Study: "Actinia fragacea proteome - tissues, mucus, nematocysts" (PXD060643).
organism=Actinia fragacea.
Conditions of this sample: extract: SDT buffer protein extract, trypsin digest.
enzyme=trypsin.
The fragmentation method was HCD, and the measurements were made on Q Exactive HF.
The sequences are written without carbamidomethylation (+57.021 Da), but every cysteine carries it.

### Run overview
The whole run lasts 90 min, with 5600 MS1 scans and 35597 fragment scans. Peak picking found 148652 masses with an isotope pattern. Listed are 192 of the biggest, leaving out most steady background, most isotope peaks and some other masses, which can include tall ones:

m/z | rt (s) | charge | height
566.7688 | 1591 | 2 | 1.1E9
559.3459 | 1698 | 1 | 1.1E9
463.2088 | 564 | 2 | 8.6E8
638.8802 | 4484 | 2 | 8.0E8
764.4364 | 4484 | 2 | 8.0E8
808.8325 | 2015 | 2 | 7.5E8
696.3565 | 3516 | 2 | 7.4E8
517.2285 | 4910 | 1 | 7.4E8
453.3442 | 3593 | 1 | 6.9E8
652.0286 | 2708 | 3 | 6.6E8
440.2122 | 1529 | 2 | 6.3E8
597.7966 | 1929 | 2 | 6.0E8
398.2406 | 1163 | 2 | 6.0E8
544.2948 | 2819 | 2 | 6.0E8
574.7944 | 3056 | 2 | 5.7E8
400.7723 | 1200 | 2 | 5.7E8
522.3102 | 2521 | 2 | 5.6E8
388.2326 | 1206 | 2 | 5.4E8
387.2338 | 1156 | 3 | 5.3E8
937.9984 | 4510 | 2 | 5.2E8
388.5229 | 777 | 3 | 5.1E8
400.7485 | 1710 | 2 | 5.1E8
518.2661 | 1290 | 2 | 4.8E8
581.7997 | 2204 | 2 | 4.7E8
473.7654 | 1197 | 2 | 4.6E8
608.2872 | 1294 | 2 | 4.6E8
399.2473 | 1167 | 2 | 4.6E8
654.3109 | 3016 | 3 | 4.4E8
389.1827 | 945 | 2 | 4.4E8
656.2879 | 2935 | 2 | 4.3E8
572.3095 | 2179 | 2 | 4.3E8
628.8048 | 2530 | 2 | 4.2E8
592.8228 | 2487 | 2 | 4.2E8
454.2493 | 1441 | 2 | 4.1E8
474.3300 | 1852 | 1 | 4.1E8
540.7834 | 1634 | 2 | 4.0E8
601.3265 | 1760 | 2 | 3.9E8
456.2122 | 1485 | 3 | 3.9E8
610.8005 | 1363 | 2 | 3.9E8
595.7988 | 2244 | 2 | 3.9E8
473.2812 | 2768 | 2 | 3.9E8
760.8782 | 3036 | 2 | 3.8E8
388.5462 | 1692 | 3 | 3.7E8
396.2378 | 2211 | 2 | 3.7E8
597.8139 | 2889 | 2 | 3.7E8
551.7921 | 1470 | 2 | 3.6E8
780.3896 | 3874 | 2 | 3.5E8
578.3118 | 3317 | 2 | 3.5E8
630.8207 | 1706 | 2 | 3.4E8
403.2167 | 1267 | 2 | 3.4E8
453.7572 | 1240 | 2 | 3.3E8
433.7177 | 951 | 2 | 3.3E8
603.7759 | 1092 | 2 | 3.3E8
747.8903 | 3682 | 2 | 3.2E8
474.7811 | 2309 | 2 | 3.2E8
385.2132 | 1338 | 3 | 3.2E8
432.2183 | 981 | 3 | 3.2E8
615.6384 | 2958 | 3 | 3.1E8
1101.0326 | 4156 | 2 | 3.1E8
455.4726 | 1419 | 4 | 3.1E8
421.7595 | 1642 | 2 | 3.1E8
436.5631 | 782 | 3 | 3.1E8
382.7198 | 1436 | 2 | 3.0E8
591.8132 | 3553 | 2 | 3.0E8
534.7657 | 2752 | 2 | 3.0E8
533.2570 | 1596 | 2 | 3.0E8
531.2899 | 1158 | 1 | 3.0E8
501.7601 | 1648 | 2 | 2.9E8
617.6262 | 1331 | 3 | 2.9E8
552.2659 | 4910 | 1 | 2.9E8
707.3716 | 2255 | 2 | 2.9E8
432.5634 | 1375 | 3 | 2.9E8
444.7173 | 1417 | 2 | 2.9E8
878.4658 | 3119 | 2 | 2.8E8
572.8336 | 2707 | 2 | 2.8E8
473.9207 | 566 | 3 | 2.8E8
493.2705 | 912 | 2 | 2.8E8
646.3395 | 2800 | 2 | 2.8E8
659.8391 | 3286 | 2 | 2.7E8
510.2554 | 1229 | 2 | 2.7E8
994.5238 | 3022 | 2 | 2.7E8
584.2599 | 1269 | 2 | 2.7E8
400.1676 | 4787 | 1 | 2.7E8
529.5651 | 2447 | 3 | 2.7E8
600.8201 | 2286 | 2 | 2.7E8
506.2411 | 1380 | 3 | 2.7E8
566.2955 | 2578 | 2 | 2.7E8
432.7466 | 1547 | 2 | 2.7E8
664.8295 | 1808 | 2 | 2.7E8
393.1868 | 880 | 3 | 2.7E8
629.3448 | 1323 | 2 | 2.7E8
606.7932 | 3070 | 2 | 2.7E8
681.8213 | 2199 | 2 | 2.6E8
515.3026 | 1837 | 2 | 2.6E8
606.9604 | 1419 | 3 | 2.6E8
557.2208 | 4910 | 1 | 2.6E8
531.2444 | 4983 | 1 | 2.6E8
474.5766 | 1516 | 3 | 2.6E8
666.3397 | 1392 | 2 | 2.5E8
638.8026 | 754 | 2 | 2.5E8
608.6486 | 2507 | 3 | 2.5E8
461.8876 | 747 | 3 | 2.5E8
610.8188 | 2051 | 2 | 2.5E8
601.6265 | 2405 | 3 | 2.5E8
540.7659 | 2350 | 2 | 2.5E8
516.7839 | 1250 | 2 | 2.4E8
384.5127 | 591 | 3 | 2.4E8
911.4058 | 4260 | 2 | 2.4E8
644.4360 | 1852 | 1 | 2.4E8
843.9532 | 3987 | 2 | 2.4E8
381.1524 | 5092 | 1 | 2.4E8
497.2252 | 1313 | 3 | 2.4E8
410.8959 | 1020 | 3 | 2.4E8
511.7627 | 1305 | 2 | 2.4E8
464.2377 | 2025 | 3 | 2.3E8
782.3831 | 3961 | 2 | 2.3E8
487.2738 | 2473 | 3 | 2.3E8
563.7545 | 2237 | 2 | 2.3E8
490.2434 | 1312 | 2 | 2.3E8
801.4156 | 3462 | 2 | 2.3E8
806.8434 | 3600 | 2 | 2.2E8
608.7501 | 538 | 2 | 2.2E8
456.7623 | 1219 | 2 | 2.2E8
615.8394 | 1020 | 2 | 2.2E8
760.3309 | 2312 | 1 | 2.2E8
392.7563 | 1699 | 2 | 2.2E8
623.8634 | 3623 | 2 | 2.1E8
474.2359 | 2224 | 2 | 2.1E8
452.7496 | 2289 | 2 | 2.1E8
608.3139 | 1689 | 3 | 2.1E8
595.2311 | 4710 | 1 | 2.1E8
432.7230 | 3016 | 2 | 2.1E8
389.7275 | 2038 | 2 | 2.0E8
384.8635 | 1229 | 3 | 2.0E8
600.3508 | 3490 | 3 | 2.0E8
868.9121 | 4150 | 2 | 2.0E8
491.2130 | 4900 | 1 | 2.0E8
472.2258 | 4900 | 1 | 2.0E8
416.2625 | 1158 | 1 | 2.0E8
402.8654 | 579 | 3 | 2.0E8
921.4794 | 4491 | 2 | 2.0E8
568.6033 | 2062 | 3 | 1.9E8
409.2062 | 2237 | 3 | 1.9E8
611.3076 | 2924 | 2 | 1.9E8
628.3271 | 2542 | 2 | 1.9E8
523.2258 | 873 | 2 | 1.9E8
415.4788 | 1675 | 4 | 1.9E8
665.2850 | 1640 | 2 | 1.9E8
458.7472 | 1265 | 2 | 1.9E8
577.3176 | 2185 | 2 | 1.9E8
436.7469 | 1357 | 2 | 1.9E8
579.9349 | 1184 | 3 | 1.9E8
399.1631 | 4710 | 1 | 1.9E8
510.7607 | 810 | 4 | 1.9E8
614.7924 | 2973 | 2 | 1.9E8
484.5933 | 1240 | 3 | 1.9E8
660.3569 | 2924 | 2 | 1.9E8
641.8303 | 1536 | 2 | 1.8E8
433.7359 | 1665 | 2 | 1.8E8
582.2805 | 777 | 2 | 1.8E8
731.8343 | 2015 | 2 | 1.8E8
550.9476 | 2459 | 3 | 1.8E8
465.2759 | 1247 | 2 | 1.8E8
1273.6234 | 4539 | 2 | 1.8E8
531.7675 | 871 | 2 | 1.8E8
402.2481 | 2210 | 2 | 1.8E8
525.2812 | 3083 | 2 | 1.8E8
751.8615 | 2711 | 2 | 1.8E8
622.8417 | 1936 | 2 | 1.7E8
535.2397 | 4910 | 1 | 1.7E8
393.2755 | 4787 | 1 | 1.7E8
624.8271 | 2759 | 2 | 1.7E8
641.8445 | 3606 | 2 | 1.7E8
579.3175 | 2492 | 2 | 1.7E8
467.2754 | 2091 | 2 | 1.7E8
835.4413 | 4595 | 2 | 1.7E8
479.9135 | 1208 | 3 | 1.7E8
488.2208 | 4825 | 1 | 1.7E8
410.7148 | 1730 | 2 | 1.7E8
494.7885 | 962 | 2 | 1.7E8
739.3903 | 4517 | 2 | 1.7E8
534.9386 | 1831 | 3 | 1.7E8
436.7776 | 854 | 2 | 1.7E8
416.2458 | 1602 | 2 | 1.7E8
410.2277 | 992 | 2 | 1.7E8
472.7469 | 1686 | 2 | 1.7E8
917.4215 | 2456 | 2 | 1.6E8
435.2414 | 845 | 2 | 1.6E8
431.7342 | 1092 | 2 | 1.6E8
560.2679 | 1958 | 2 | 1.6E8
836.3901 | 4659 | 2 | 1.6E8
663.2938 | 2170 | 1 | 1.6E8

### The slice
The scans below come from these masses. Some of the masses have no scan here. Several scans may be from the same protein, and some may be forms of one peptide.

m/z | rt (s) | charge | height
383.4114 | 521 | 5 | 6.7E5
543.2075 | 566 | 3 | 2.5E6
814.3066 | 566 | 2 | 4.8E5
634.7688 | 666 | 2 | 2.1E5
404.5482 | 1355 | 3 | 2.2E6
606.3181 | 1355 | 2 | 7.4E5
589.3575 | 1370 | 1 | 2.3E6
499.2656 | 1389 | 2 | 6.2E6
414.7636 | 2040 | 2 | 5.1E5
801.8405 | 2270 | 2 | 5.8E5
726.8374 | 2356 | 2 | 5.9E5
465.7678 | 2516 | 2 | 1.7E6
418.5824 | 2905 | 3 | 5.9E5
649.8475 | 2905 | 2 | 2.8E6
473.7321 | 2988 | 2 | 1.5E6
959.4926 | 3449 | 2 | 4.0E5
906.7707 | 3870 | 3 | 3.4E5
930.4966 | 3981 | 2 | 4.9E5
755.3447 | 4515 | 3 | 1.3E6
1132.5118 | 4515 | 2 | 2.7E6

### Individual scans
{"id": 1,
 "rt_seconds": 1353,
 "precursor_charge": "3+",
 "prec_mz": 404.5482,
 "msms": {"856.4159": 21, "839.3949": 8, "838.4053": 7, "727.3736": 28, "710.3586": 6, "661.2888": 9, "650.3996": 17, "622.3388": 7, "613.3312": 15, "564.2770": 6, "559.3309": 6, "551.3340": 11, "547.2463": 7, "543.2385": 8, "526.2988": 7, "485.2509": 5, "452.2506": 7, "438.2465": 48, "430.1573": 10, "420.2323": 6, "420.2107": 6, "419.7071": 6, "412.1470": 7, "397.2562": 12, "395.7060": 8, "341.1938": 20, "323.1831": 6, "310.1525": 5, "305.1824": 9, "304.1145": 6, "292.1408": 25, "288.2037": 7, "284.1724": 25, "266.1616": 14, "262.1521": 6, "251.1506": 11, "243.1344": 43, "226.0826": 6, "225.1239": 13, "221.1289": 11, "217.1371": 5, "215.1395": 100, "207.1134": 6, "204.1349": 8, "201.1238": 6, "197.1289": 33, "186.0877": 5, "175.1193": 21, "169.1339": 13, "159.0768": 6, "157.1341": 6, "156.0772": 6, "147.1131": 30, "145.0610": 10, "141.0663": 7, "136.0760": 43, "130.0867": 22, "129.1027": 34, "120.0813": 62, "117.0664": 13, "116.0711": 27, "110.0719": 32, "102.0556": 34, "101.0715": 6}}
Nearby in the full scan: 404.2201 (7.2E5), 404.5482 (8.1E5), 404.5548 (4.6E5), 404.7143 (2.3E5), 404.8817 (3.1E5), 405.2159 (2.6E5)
Fragment assignments:
y1+ +K: 147.1131
y2+ +H: 284.1724
y3+ +L: 397.2562
y4+ +E: 526.2988
y5+ +S: 613.3312
y6+ +N: 727.3736
y7+ +E: 856.4159
y8++ +L: 485.2509
b2+ +IE: 243.1344
y1-H2O+: 129.1027
y1-NH3+: 130.0867
y2-H2O+: 266.1616
y7-H2O+: 838.4053
y7-NH3+: 839.3949
y7-H2O++: 419.7071
b2-H2O+: 225.1239
a2+: 215.1395
imm E: 102.0556
imm H: 110.0719
Proposed sequence: IELENSELHK, almost certain
From: N(G),N(G)-dimethylarginine dimethylaminohydrolase 1-like (LOC116297031, A0A6P8I8P1, Actinia tenebrosa)

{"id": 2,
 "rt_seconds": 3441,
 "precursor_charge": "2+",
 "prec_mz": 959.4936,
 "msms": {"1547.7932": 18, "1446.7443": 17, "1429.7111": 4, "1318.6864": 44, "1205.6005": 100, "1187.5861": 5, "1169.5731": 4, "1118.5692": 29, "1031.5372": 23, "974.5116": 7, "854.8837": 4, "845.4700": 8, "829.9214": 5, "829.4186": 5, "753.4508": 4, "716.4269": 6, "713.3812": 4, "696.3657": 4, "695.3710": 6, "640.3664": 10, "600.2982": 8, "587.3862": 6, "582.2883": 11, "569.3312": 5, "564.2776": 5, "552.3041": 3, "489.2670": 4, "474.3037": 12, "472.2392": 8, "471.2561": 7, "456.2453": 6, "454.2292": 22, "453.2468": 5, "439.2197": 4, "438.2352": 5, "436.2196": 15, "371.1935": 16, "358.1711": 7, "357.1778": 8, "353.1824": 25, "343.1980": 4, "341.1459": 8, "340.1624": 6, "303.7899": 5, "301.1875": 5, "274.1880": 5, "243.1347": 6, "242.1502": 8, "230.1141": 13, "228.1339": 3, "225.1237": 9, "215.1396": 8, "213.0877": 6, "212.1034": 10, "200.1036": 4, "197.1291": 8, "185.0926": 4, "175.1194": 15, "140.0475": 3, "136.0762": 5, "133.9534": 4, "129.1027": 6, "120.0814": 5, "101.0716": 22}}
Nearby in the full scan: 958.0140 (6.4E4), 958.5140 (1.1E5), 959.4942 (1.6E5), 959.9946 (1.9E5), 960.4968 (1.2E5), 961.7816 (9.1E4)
Fragment assignments: -
Proposed sequence: unassigned

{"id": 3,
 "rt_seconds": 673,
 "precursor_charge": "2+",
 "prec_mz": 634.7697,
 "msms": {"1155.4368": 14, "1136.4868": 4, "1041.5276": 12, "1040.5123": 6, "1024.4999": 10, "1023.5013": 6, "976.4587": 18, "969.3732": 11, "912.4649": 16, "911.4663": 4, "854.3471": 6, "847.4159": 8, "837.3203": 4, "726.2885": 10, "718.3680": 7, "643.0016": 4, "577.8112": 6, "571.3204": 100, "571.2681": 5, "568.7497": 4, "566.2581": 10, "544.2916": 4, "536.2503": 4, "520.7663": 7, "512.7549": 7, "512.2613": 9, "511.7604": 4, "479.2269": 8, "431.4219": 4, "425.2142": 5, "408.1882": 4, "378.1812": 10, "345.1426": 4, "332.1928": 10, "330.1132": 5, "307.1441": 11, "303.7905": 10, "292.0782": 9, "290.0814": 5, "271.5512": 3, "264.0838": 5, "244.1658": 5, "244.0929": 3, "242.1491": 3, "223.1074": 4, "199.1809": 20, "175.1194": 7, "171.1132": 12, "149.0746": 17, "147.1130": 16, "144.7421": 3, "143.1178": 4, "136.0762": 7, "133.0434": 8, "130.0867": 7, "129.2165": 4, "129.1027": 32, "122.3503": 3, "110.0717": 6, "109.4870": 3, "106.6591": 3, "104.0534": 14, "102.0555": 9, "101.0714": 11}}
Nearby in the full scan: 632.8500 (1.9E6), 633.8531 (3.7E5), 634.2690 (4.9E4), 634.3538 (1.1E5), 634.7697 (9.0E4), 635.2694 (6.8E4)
Fragment assignments:
y1+ +K: 147.1130
y2+ +C: 307.1441
y3+ +A: 378.1812
y4+ +T: 479.2269
y5+ +S: 566.2581
y6+ +C: 726.2885
y7+ +Q: 854.3471
y8+ +D: 969.3732
y10+ +GE: 1155.4368
b2+ +LG: 171.1132
y1-H2O+: 129.1027
y1-NH3+: 130.0867
y7-NH3+: 837.3203
a2+: 143.1178
imm Q: 101.0714
imm E: 102.0555
imm C(cam): 133.0434
Proposed sequence: LGEDQCSTACK, almost certain
From: Uncharacterized protein LOC116293891 (LOC116293891, A0A6P8HQ75, Actinia tenebrosa)

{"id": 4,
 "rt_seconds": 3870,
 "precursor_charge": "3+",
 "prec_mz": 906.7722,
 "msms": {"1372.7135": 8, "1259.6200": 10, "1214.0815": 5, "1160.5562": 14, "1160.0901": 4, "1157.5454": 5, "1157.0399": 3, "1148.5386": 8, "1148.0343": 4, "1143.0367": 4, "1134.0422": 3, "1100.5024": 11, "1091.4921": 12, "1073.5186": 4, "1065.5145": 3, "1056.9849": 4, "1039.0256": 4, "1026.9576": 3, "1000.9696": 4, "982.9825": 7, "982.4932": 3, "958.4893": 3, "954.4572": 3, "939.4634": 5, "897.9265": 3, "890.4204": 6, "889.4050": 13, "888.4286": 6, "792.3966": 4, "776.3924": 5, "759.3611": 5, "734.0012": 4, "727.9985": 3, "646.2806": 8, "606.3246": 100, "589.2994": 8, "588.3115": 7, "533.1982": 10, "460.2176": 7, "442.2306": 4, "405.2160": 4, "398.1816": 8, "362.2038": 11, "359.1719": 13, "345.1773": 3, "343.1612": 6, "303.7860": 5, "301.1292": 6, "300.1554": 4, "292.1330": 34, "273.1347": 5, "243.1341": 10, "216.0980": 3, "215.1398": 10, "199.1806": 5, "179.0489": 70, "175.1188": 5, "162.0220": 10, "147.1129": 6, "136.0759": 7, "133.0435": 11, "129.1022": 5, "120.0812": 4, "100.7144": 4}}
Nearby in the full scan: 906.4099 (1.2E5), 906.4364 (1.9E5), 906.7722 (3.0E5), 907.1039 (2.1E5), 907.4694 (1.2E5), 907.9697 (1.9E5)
Fragment assignments:
y1+ +C: 179.0489
y2+ +L: 292.1330
y3+ +L: 405.2160
b2+ +IE: 243.1341
b9+: 1065.5145
b18++: 1056.9849
b19++ +S: 1100.5024
b20++ +I: 1157.0399
b10-H2O++: 588.3115
b19-H2O++: 1091.4921
b20-H2O++: 1148.0343
b20-NH3++: 1148.5386
a2+: 215.1398
imm C(cam): 133.0435
b20++ M+1: 1157.5454
Proposed sequence: IELENSELHKVDGCLTCNSILLC as its M+1 isotope, highly likely
From: N(G),N(G)-dimethylarginine dimethylaminohydrolase 1-like (LOC116297031, A0A6P8I8P1, Actinia tenebrosa)

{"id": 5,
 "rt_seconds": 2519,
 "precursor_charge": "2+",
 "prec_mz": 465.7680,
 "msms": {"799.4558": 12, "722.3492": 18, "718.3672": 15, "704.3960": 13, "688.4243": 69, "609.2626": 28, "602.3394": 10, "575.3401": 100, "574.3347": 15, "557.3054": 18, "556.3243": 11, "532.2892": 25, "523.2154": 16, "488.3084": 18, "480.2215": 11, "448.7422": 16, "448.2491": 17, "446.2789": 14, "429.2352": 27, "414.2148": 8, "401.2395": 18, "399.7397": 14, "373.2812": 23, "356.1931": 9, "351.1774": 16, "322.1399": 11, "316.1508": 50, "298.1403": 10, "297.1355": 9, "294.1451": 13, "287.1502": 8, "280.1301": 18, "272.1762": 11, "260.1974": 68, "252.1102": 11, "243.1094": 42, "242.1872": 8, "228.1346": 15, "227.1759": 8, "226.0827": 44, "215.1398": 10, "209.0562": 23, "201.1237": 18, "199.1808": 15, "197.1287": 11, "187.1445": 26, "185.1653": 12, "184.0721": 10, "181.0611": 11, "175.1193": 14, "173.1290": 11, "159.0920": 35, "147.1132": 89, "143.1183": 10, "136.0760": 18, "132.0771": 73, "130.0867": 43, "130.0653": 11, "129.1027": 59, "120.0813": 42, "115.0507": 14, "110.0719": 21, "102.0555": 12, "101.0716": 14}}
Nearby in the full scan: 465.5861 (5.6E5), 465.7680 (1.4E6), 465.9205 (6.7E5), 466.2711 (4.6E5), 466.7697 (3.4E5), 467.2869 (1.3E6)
Fragment assignments:
y1+ +K: 147.1132
y2+ +L: 260.1974
y3+ +I: 373.2812
y4+ +D: 488.3084
y5+ +S: 575.3401
y6+ +L: 688.4243
b2+ +NQ: 243.1094
b3+ +L: 356.1931
y1-H2O+: 129.1027
y1-NH3+: 130.0867
y2-H2O+: 242.1872
y7-NH3+: 799.4558
y7-H2O++: 399.7397
b2-NH3+: 226.0827
internal LSD-H2O: 298.1403
internal LSD: 316.1508
internal LSDI: 429.2352
imm Q: 101.0716
Proposed sequence: NQLSDILK, almost certain
From: Uncharacterized protein LOC116302971 (LOC116302971, A0A6P8IN82, Actinia tenebrosa)

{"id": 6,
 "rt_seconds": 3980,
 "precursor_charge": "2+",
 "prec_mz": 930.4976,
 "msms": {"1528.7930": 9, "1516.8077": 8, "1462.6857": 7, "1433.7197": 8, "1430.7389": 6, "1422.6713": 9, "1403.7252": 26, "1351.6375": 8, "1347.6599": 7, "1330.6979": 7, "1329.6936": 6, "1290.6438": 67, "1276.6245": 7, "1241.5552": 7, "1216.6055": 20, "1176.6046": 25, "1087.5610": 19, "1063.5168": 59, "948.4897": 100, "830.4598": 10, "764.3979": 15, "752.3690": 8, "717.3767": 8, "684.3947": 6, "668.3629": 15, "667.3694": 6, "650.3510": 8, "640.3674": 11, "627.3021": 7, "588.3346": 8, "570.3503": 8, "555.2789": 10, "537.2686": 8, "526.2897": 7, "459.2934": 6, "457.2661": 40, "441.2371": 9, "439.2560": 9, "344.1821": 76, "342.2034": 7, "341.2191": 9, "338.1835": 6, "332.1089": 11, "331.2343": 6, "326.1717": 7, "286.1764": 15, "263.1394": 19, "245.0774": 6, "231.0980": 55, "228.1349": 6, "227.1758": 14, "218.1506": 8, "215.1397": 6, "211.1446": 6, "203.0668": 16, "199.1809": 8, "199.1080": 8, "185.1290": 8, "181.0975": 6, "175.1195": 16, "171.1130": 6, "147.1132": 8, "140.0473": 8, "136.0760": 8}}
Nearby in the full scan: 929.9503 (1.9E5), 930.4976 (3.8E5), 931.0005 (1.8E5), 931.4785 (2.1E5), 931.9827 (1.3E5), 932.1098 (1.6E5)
Fragment assignments:
y1+ +R: 175.1195
y2+ +Y: 338.1835
y7+: 752.3690
y9+ +PV: 948.4897
y10+ +D: 1063.5168
y11+ +I: 1176.6046
y12+ +N: 1290.6438
y13+ +I: 1403.7252
y14+ +L: 1516.8077
b2+ +TE: 231.0980
b3+ +I: 344.1821
b4+ +L: 457.2661
b5+ +I: 570.3503
b6+ +N: 684.3947
b3-H2O+: 326.1717
b4-H2O+: 439.2560
b6-NH3+: 667.3694
internal IL-CO: 199.1809
internal IL: 227.1758
internal IN: 228.1349
internal LIN: 341.2191
imm Y: 136.0760
Proposed sequence: TEILINIDPVSNAAAYR, almost certain
From: Arylsulfatase I-like (LOC116287081, A0A6P8H1M5, Actinia tenebrosa)

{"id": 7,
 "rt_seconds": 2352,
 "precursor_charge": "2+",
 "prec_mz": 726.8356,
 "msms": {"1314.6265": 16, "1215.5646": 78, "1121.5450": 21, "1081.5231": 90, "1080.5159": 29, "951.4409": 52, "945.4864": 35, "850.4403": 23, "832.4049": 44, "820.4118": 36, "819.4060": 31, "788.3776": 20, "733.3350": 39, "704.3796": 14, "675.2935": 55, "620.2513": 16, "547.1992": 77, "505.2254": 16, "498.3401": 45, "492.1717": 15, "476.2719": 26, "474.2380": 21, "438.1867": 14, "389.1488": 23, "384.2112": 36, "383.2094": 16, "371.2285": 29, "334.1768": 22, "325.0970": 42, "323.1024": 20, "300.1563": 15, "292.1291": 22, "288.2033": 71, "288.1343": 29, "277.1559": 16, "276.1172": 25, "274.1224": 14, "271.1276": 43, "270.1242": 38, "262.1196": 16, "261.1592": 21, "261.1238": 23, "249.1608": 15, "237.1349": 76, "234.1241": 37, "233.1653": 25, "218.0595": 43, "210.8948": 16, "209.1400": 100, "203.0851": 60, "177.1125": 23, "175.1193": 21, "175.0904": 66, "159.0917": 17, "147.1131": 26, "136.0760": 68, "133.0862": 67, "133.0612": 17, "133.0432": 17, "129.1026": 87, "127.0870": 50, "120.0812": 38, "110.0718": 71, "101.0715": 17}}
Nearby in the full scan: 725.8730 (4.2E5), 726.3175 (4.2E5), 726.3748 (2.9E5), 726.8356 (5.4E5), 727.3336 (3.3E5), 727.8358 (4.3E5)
Fragment assignments:
y1+ +N: 133.0612
y5+: 547.1992
y6+ +K: 675.2935
y7+ +I: 788.3776
y8+ +Y: 951.4409
y10+ +GI: 1121.5450
b2+ +AM: 203.0851
b4+ +EG: 389.1488
a2+: 175.0904
internal EGI: 300.1563
internal GIY: 334.1768
imm Y: 136.0760
Proposed sequence: AMEGIYIKPDSDN, highly likely
From: Stromal cell-derived factor 2-like (LOC116292299, A0A6P8HRW2, Actinia tenebrosa)

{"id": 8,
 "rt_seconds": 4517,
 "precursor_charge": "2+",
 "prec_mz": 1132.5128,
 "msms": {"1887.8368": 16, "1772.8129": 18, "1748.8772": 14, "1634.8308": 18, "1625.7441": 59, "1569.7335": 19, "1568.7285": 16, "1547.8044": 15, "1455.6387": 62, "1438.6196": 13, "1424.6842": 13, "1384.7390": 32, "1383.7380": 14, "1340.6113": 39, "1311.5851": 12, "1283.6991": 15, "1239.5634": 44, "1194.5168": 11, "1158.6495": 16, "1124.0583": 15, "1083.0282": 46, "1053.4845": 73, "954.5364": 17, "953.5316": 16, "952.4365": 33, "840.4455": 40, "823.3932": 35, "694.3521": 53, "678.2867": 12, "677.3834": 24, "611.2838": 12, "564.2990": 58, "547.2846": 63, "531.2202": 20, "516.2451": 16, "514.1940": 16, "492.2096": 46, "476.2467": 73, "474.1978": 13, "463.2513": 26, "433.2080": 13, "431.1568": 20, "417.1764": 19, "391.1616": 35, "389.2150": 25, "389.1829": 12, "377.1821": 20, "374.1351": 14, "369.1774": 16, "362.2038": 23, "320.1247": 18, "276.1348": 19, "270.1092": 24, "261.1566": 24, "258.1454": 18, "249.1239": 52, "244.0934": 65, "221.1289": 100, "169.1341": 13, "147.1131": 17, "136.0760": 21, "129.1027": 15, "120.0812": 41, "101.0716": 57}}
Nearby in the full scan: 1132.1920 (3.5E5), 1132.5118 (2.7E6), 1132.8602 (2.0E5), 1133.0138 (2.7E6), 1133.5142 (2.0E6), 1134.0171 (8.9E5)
Fragment assignments:
y1+ +K: 147.1131
y3+ +NQ: 389.2150
y4+ +S: 476.2467
y5+ +A: 547.2846
y6+ +F: 694.3521
y7+ +E: 823.3932
y8+ +E: 952.4365
y9+ +T: 1053.4845
y10+ +W: 1239.5634
y11+ +T: 1340.6113
y12+ +D: 1455.6387
y13+ +L: 1568.7285
y14+ +G: 1625.7441
y15+ +F: 1772.8129
y16+ +D: 1887.8368
b2+ +TF: 249.1239
b3+ +Q: 377.1821
b4+ +D: 492.2096
y1-H2O+: 129.1027
y2-NH3+: 258.1454
y10-H2O++: 611.2838
y12-NH3+: 1438.6196
b4-H2O+: 474.1978
b6-H2O+: 678.2867
b10-NH3+: 1194.5168
a2+: 221.1289
internal QD: 244.0934
internal FQ: 276.1348
internal DFG: 320.1247
internal TWT: 389.1829
internal FQD: 391.1616
internal WTE: 417.1764
internal DFGL: 433.2080
internal LDTW: 516.2451
imm Q: 101.0716
imm F: 120.0812
y13+ M+1: 1569.7335
Proposed sequence: TFQDFGLDTWTEEFASNQK, almost certain
From: Uncharacterized protein LOC116286317 (LOC116286317, A0A6P8H7E4, Actinia tenebrosa)

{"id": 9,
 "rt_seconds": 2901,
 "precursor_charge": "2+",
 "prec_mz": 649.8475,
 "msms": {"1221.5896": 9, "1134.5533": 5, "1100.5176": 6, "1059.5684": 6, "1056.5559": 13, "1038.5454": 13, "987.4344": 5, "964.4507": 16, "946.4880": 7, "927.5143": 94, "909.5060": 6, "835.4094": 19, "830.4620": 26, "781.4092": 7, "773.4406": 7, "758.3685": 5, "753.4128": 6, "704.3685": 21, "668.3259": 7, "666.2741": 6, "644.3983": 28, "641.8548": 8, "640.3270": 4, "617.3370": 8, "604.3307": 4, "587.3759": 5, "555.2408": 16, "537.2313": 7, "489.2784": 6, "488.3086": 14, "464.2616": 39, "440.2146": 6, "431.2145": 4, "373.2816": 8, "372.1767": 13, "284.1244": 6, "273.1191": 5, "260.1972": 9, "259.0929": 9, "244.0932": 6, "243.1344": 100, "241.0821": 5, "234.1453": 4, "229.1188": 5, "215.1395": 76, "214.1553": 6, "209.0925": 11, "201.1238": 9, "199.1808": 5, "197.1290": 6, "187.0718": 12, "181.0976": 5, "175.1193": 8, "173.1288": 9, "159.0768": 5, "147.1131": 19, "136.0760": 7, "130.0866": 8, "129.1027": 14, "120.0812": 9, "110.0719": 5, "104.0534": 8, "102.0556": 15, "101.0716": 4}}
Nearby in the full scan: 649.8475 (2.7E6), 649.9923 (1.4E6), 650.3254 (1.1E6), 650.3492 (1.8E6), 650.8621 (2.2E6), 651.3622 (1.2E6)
Fragment assignments:
y1+ +K: 147.1131
y2+ +L: 260.1972
y3+ +L: 373.2816
y4+ +D: 488.3086
y5+ +V: 587.3759
y6+ +G: 644.3983
y7+ +E: 773.4406
y8+ +G: 830.4620
y9+ +P: 927.5143
y9++: 464.2616
y10+ +E: 1056.5559
b2+ +LE: 243.1344
b3+ +E: 372.1767
y1-H2O+: 129.1027
y1-NH3+: 130.0866
y9-H2O+: 909.5060
y10-H2O+: 1038.5454
a2+: 215.1395
internal GE: 187.0718
internal DL-CO: 201.1238
internal DL: 229.1188
internal EE-H2O: 241.0821
internal GEG: 244.0932
internal EE: 259.0929
internal EPG: 284.1244
internal PGEGV: 440.2146
internal PGEGVD: 555.2408
imm E: 102.0556
Proposed sequence: LEEPGEGVDLLK, almost certain
From: N(G),N(G)-dimethylarginine dimethylaminohydrolase 1-like (LOC116297031, A0A6P8I8P1, Actinia tenebrosa)
Another precursor seems to contribute: ASNAGGVAVSGLEMSQNSLR, charge 3, m/z 649.99; its peaks: b2+ 159.0768, y1+ 175.1193, b3+ 273.1191, y4+ 489.2784, y5+ 617.3370, y6+ 704.3685, y7+ 835.4094, y8+ 964.4507, y10+ 1134.5533, y11+ 1221.5896

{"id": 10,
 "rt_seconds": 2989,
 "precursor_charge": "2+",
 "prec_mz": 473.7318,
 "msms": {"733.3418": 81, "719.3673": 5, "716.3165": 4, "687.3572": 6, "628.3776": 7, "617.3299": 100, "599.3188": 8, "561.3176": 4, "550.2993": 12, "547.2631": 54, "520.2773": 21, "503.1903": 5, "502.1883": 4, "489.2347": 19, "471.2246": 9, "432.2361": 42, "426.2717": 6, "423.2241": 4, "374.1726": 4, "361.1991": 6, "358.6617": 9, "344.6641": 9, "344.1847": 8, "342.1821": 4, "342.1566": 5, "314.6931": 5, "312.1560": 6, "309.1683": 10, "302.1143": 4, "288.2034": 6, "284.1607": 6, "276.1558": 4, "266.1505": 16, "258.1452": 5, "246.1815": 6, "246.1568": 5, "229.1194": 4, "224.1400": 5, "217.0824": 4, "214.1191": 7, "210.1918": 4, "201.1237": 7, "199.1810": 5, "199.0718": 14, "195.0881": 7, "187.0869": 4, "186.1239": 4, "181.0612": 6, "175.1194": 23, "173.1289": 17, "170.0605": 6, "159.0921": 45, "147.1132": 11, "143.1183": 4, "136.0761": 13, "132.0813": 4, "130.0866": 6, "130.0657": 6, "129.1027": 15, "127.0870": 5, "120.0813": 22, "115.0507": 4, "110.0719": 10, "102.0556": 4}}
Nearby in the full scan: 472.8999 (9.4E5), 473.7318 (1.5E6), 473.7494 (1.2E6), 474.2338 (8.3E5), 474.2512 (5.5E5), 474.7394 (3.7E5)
Fragment assignments:
y1+ +R: 175.1194
y2+ +W: 361.1991
y3+ +A: 432.2361
y4+ +D: 547.2631
y5+ +W: 733.3418
b2+ +GG: 115.0507
b3+ +V: 214.1191
y5-NH3+: 716.3165
y5-NH3++: 358.6617
a3+: 186.1239
imm W: 159.0921
Proposed sequence: GGVWDAWR, almost certain
From: Arylsulfatase I-like (LOC116287081, A0A6P8H1M5, Actinia tenebrosa)

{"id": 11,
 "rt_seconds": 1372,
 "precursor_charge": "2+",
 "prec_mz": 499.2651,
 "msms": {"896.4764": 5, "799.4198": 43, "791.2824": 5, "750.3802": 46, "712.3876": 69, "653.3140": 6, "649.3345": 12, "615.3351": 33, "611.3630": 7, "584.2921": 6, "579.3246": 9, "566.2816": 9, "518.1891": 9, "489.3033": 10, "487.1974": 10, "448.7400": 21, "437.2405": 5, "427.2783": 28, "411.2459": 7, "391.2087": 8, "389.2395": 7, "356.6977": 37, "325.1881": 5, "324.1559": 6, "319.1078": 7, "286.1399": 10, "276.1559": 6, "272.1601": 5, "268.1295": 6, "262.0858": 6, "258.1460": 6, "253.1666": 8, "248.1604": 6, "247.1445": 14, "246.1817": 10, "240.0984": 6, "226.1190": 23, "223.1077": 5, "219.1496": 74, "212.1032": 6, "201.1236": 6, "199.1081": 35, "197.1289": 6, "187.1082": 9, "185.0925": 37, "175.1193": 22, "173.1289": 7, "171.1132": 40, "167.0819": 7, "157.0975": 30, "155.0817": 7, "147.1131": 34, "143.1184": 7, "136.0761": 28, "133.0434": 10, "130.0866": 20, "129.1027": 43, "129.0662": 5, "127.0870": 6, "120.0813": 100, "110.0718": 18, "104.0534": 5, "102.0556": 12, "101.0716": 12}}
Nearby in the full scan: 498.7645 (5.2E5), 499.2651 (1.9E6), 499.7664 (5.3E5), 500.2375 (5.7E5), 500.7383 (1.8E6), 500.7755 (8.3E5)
Fragment assignments:
y1+ +K: 147.1131
y2+ +V: 246.1817
y5+ +GSV: 489.3033
y6+ +C: 649.3345
y7+ +T: 750.3802
b2+ +FV: 247.1445
y1-H2O+: 129.1027
y1-NH3+: 130.0866
a2+: 219.1496
internal TCG: 319.1078
imm F: 120.0813
imm C(cam): 133.0434
Proposed sequence: FVTCGSVVK as its M+1 isotope, almost certain
From: Stromal cell-derived factor 2-like (LOC116292299, A0A6P8HRW2, Actinia tenebrosa)

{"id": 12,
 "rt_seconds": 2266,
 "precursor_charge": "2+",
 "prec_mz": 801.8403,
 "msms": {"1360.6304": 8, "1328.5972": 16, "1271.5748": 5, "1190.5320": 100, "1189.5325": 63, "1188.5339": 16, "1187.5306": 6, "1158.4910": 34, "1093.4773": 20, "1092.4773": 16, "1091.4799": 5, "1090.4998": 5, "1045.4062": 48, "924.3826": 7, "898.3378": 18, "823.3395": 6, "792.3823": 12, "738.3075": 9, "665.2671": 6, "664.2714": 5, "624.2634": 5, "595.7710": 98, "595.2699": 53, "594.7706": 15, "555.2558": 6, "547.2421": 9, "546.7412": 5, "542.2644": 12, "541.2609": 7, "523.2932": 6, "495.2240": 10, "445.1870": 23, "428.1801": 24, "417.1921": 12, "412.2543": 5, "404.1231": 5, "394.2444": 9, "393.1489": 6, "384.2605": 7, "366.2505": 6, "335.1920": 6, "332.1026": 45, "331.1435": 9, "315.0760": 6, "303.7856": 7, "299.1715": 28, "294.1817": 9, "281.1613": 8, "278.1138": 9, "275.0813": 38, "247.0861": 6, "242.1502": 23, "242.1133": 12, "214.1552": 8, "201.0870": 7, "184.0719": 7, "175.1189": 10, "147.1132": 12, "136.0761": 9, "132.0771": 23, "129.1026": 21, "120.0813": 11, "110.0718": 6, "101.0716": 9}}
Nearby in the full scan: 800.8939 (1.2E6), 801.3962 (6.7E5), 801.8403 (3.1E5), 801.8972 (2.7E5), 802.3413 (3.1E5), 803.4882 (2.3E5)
Fragment assignments:
y1+ +K: 147.1132
y3+ +TS: 335.1920
y4+ +C: 495.2240
y5+ +E: 624.2634
y6+ +N: 738.3075
y7+ +C: 898.3378
y8+ +F: 1045.4062
y9+ +I: 1158.4910
y10+ +L: 1271.5748
y11+ +G: 1328.5972
b2+ +NC: 275.0813
b3+ +G: 332.1026
b4+ +L: 445.1870
y1-H2O+: 129.1026
b3-NH3+: 315.0760
a2+: 247.0861
a4+: 417.1921
internal CGL: 331.1435
internal CNE: 404.1231
imm F: 120.0813
Proposed sequence: NCGLIFCNECTSK, almost certain
From: Early endosome antigen 1-like (LOC116303071, A0A6P8IPU7, Actinia tenebrosa)

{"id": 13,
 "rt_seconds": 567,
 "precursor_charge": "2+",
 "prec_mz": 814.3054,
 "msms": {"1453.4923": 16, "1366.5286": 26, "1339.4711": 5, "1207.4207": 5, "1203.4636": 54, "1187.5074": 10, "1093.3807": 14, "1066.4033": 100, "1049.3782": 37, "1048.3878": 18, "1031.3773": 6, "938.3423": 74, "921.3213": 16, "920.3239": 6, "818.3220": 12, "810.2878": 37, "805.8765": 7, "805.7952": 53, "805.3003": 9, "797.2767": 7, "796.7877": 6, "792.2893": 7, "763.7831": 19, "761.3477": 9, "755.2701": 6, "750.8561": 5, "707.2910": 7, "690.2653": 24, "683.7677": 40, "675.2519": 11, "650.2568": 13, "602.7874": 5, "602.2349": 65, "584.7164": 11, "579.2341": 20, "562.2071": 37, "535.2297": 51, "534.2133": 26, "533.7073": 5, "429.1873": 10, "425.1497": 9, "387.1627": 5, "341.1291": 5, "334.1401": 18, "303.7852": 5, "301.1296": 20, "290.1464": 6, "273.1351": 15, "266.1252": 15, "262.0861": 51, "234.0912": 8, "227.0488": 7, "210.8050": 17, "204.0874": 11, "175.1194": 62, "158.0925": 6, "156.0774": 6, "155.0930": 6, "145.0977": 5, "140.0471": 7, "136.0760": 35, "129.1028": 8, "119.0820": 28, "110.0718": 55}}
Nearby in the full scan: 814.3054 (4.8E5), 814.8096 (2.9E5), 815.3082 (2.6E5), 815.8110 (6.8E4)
Fragment assignments:
y1+ +R: 175.1194
y2+ +D: 290.1464
y4+ +NM: 535.2297
y5+ +D: 650.2568
y6+ +C: 810.2878
y7+ +Q: 938.3423
y8+ +Q: 1066.4033
y8++: 533.7073
y9+ +H: 1203.4636
y9++: 602.2349
y10+ +Y: 1366.5286
y10++: 683.7677
y11++ +C: 763.7831
b2+ +TC: 262.0861
b3+ +Y: 425.1497
b4+ +H: 562.2071
b5+ +Q: 690.2653
b6+ +Q: 818.3220
b8+ +CD: 1093.3807
b9+ +N: 1207.4207
b11+ +MD: 1453.4923
y1-NH3+: 158.0925
y7-NH3+: 921.3213
y8-H2O+: 1048.3878
y8-NH3+: 1049.3782
y10-NH3++: 675.2519
y11-NH3++: 755.2701
a2+: 234.0912
a4+: 534.2133
prec-H2O++: 805.3003
prec-NH3++: 805.7952
internal HQ: 266.1252
internal YH-CO: 273.1351
internal YH: 301.1296
internal YHQ: 429.1873
imm H: 110.0718
imm Y: 136.0760
Proposed sequence: TCYHQQCDNMDR, almost certain
From: Uncharacterized protein LOC116286317 (LOC116286317, A0A6P8H7E4, Actinia tenebrosa)

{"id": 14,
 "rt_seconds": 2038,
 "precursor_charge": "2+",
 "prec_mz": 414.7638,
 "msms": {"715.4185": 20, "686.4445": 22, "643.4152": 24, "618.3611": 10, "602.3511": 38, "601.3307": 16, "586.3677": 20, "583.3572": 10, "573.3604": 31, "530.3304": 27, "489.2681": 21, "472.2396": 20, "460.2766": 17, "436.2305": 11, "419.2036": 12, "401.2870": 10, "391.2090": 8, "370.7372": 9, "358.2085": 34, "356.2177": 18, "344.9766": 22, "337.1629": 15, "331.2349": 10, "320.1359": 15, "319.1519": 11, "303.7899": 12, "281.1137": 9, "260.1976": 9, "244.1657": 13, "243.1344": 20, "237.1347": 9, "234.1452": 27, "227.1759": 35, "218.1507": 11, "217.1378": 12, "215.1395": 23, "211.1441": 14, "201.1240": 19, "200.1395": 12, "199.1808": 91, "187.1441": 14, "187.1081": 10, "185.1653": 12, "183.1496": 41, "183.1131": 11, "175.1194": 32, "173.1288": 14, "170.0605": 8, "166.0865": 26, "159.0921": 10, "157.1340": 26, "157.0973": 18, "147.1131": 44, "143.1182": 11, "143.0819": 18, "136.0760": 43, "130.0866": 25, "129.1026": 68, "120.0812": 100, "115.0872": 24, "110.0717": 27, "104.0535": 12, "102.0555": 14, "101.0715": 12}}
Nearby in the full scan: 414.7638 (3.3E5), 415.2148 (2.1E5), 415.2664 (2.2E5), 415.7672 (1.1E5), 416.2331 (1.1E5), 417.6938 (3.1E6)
Fragment assignments:
y1+ +K: 147.1131
y2+ +A: 218.1507
y3+ +L: 331.2349
y4+ +E: 460.2766
y5+ +I: 573.3604
y6+ +I: 686.4445
b2+ +AA: 143.0819
y1-H2O+: 129.1026
y1-NH3+: 130.0866
y2-H2O+: 200.1395
y2-NH3+: 201.1240
y7-NH3++: 370.7372
a2+: 115.0872
imm E: 102.0555
Proposed sequence: AAIIELAK, almost certain
From: Arf-GAP with dual PH domain-containing protein 1-like (LOC116298912, A0A6P8ICD2, Actinia tenebrosa)

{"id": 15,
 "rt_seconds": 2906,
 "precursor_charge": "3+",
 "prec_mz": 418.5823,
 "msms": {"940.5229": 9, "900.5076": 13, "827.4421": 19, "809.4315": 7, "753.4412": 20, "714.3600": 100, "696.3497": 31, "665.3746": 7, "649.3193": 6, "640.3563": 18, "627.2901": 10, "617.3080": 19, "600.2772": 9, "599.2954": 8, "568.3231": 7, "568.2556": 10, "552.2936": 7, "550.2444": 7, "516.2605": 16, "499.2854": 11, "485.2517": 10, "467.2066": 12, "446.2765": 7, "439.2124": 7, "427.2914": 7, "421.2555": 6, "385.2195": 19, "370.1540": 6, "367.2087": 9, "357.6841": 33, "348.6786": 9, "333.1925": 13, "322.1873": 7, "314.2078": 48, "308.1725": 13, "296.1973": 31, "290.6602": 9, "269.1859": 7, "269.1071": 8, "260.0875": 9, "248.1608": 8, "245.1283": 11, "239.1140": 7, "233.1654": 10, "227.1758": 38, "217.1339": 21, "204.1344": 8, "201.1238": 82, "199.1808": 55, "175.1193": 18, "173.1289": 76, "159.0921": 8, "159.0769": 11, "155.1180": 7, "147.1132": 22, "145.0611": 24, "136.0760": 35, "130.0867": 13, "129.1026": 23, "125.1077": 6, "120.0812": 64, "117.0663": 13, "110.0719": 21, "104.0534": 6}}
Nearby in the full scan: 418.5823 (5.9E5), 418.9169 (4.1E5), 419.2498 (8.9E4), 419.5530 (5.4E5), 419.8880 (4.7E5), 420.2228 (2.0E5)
Fragment assignments:
y1+ +K: 147.1132
y2+ +T: 248.1608
y3+ +H: 385.2195
y4+ +M: 516.2605
y5+ +T: 617.3080
y6+ +P: 714.3600
y6++: 357.6841
y7+ +L: 827.4421
y8+ +L: 940.5229
b2+ +LS: 201.1238
b3+ +L: 314.2078
b4+ +L: 427.2914
y1-H2O+: 129.1026
y1-NH3+: 130.0867
y3-H2O+: 367.2087
y5-H2O+: 599.2954
y5-NH3+: 600.2772
y6-H2O+: 696.3497
y6-H2O++: 348.6786
y7-H2O+: 809.4315
b3-H2O+: 296.1973
a2+: 173.1289
internal LL-CO: 199.1808
internal LL: 227.1758
internal HT: 239.1140
internal MH: 269.1071
internal TMH: 370.1540
internal PTMH: 467.2066
internal PTMHT: 568.2556
imm M: 104.0534
imm H: 110.0719
Proposed sequence: LSLLLPTMHTK, almost certain
From: Metalloendopeptidase (LOC116304586, A0A6P8IVQ7, Actinia tenebrosa)

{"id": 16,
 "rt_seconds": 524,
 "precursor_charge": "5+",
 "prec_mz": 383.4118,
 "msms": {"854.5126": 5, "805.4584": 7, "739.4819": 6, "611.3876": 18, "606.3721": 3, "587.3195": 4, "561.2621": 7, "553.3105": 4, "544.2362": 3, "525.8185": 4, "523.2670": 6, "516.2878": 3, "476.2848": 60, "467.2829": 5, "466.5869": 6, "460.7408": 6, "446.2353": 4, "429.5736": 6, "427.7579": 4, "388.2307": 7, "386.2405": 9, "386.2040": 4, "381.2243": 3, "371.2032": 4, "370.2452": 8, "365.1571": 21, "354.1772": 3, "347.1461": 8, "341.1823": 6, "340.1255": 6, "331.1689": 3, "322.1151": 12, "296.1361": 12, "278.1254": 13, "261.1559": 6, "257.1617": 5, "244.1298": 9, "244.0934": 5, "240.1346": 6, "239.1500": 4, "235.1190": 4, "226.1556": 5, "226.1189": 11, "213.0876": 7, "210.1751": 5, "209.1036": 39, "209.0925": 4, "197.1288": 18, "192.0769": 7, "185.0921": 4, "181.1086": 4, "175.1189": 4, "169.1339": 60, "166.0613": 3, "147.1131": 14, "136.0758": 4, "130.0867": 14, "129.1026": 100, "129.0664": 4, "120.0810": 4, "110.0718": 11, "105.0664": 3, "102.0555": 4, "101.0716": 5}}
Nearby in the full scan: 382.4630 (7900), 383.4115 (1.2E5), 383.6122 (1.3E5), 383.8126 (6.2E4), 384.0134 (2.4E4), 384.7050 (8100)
Fragment assignments: -
Proposed sequence: unidentified

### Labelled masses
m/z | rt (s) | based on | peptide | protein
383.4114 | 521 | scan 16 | unlabelled | -
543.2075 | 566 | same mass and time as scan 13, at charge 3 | TCYHQQCDNMDR | Uncharacterized protein LOC116286317 (A0A6P8H7E4)
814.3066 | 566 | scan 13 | TCYHQQCDNMDR | Uncharacterized protein LOC116286317 (A0A6P8H7E4)
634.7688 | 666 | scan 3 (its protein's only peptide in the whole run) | LGEDQCSTACK | Uncharacterized protein LOC116293891 (A0A6P8HQ75) (rests on one peptide)
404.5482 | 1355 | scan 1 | IELENSELHK | N(G),N(G)-dimethylarginine dimethylaminohydrolase 1-like (A0A6P8I8P1)
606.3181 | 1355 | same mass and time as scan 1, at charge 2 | IELENSELHK | N(G),N(G)-dimethylarginine dimethylaminohydrolase 1-like (A0A6P8I8P1)
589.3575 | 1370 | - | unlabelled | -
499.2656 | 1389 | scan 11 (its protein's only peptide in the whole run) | FVTCGSVVK as its M+1 isotope | Stromal cell-derived factor 2-like (A0A6P8HRW2) (rests on one peptide)
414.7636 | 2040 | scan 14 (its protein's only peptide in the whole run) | AAIIELAK | Arf-GAP with dual PH domain-containing protein 1-like (A0A6P8ICD2) (rests on one peptide)
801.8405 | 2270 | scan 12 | NCGLIFCNECTSK | Early endosome antigen 1-like (A0A6P8IPU7)
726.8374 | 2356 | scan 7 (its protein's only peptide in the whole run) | AMEGIYIKPDSDN | Stromal cell-derived factor 2-like (A0A6P8HRW2) (rests on one peptide)
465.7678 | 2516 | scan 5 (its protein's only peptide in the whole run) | NQLSDILK | Uncharacterized protein LOC116302971 (A0A6P8IN82) (rests on one peptide)
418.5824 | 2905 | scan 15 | LSLLLPTMHTK | Metalloendopeptidase (A0A6P8IVQ7)
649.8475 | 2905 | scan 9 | LEEPGEGVDLLK | N(G),N(G)-dimethylarginine dimethylaminohydrolase 1-like (A0A6P8I8P1)
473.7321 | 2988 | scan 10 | GGVWDAWR | Arylsulfatase I-like (A0A6P8H1M5)
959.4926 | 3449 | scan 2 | unlabelled | -
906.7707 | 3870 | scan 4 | IELENSELHKVDGCLTCNSILLC as its M+1 isotope | N(G),N(G)-dimethylarginine dimethylaminohydrolase 1-like (A0A6P8I8P1)
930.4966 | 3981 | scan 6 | TEILINIDPVSNAAAYR | Arylsulfatase I-like (A0A6P8H1M5)
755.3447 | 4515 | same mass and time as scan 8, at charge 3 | TFQDFGLDTWTEEFASNQK | Uncharacterized protein LOC116286317 (A0A6P8H7E4)
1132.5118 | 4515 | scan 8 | TFQDFGLDTWTEEFASNQK | Uncharacterized protein LOC116286317 (A0A6P8H7E4)

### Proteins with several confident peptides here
- Scans 1, 4 and 9: 3 peptides of N(G),N(G)-dimethylarginine dimethylaminohydrolase 1-like (LOC116297031, A0A6P8I8P1, Actinia tenebrosa). These scans cover residues 26-37 and 245-267 of its 267 residues.
- Scans 6 and 10: 2 peptides of Arylsulfatase I-like (LOC116287081, A0A6P8H1M5, Actinia tenebrosa). These scans cover residues 382-398 and 511-518 of its 518 residues.
- Scans 7 and 11: 2 peptides of Stromal cell-derived factor 2-like (LOC116292299, A0A6P8HRW2, Actinia tenebrosa). These scans cover residues 44-52 and 211-223 of its 223 residues.
- Scans 8 and 13: 2 peptides of Uncharacterized protein LOC116286317 (LOC116286317, A0A6P8H7E4, Actinia tenebrosa). These scans cover residues 57-75 and 321-332 of its 521 residues.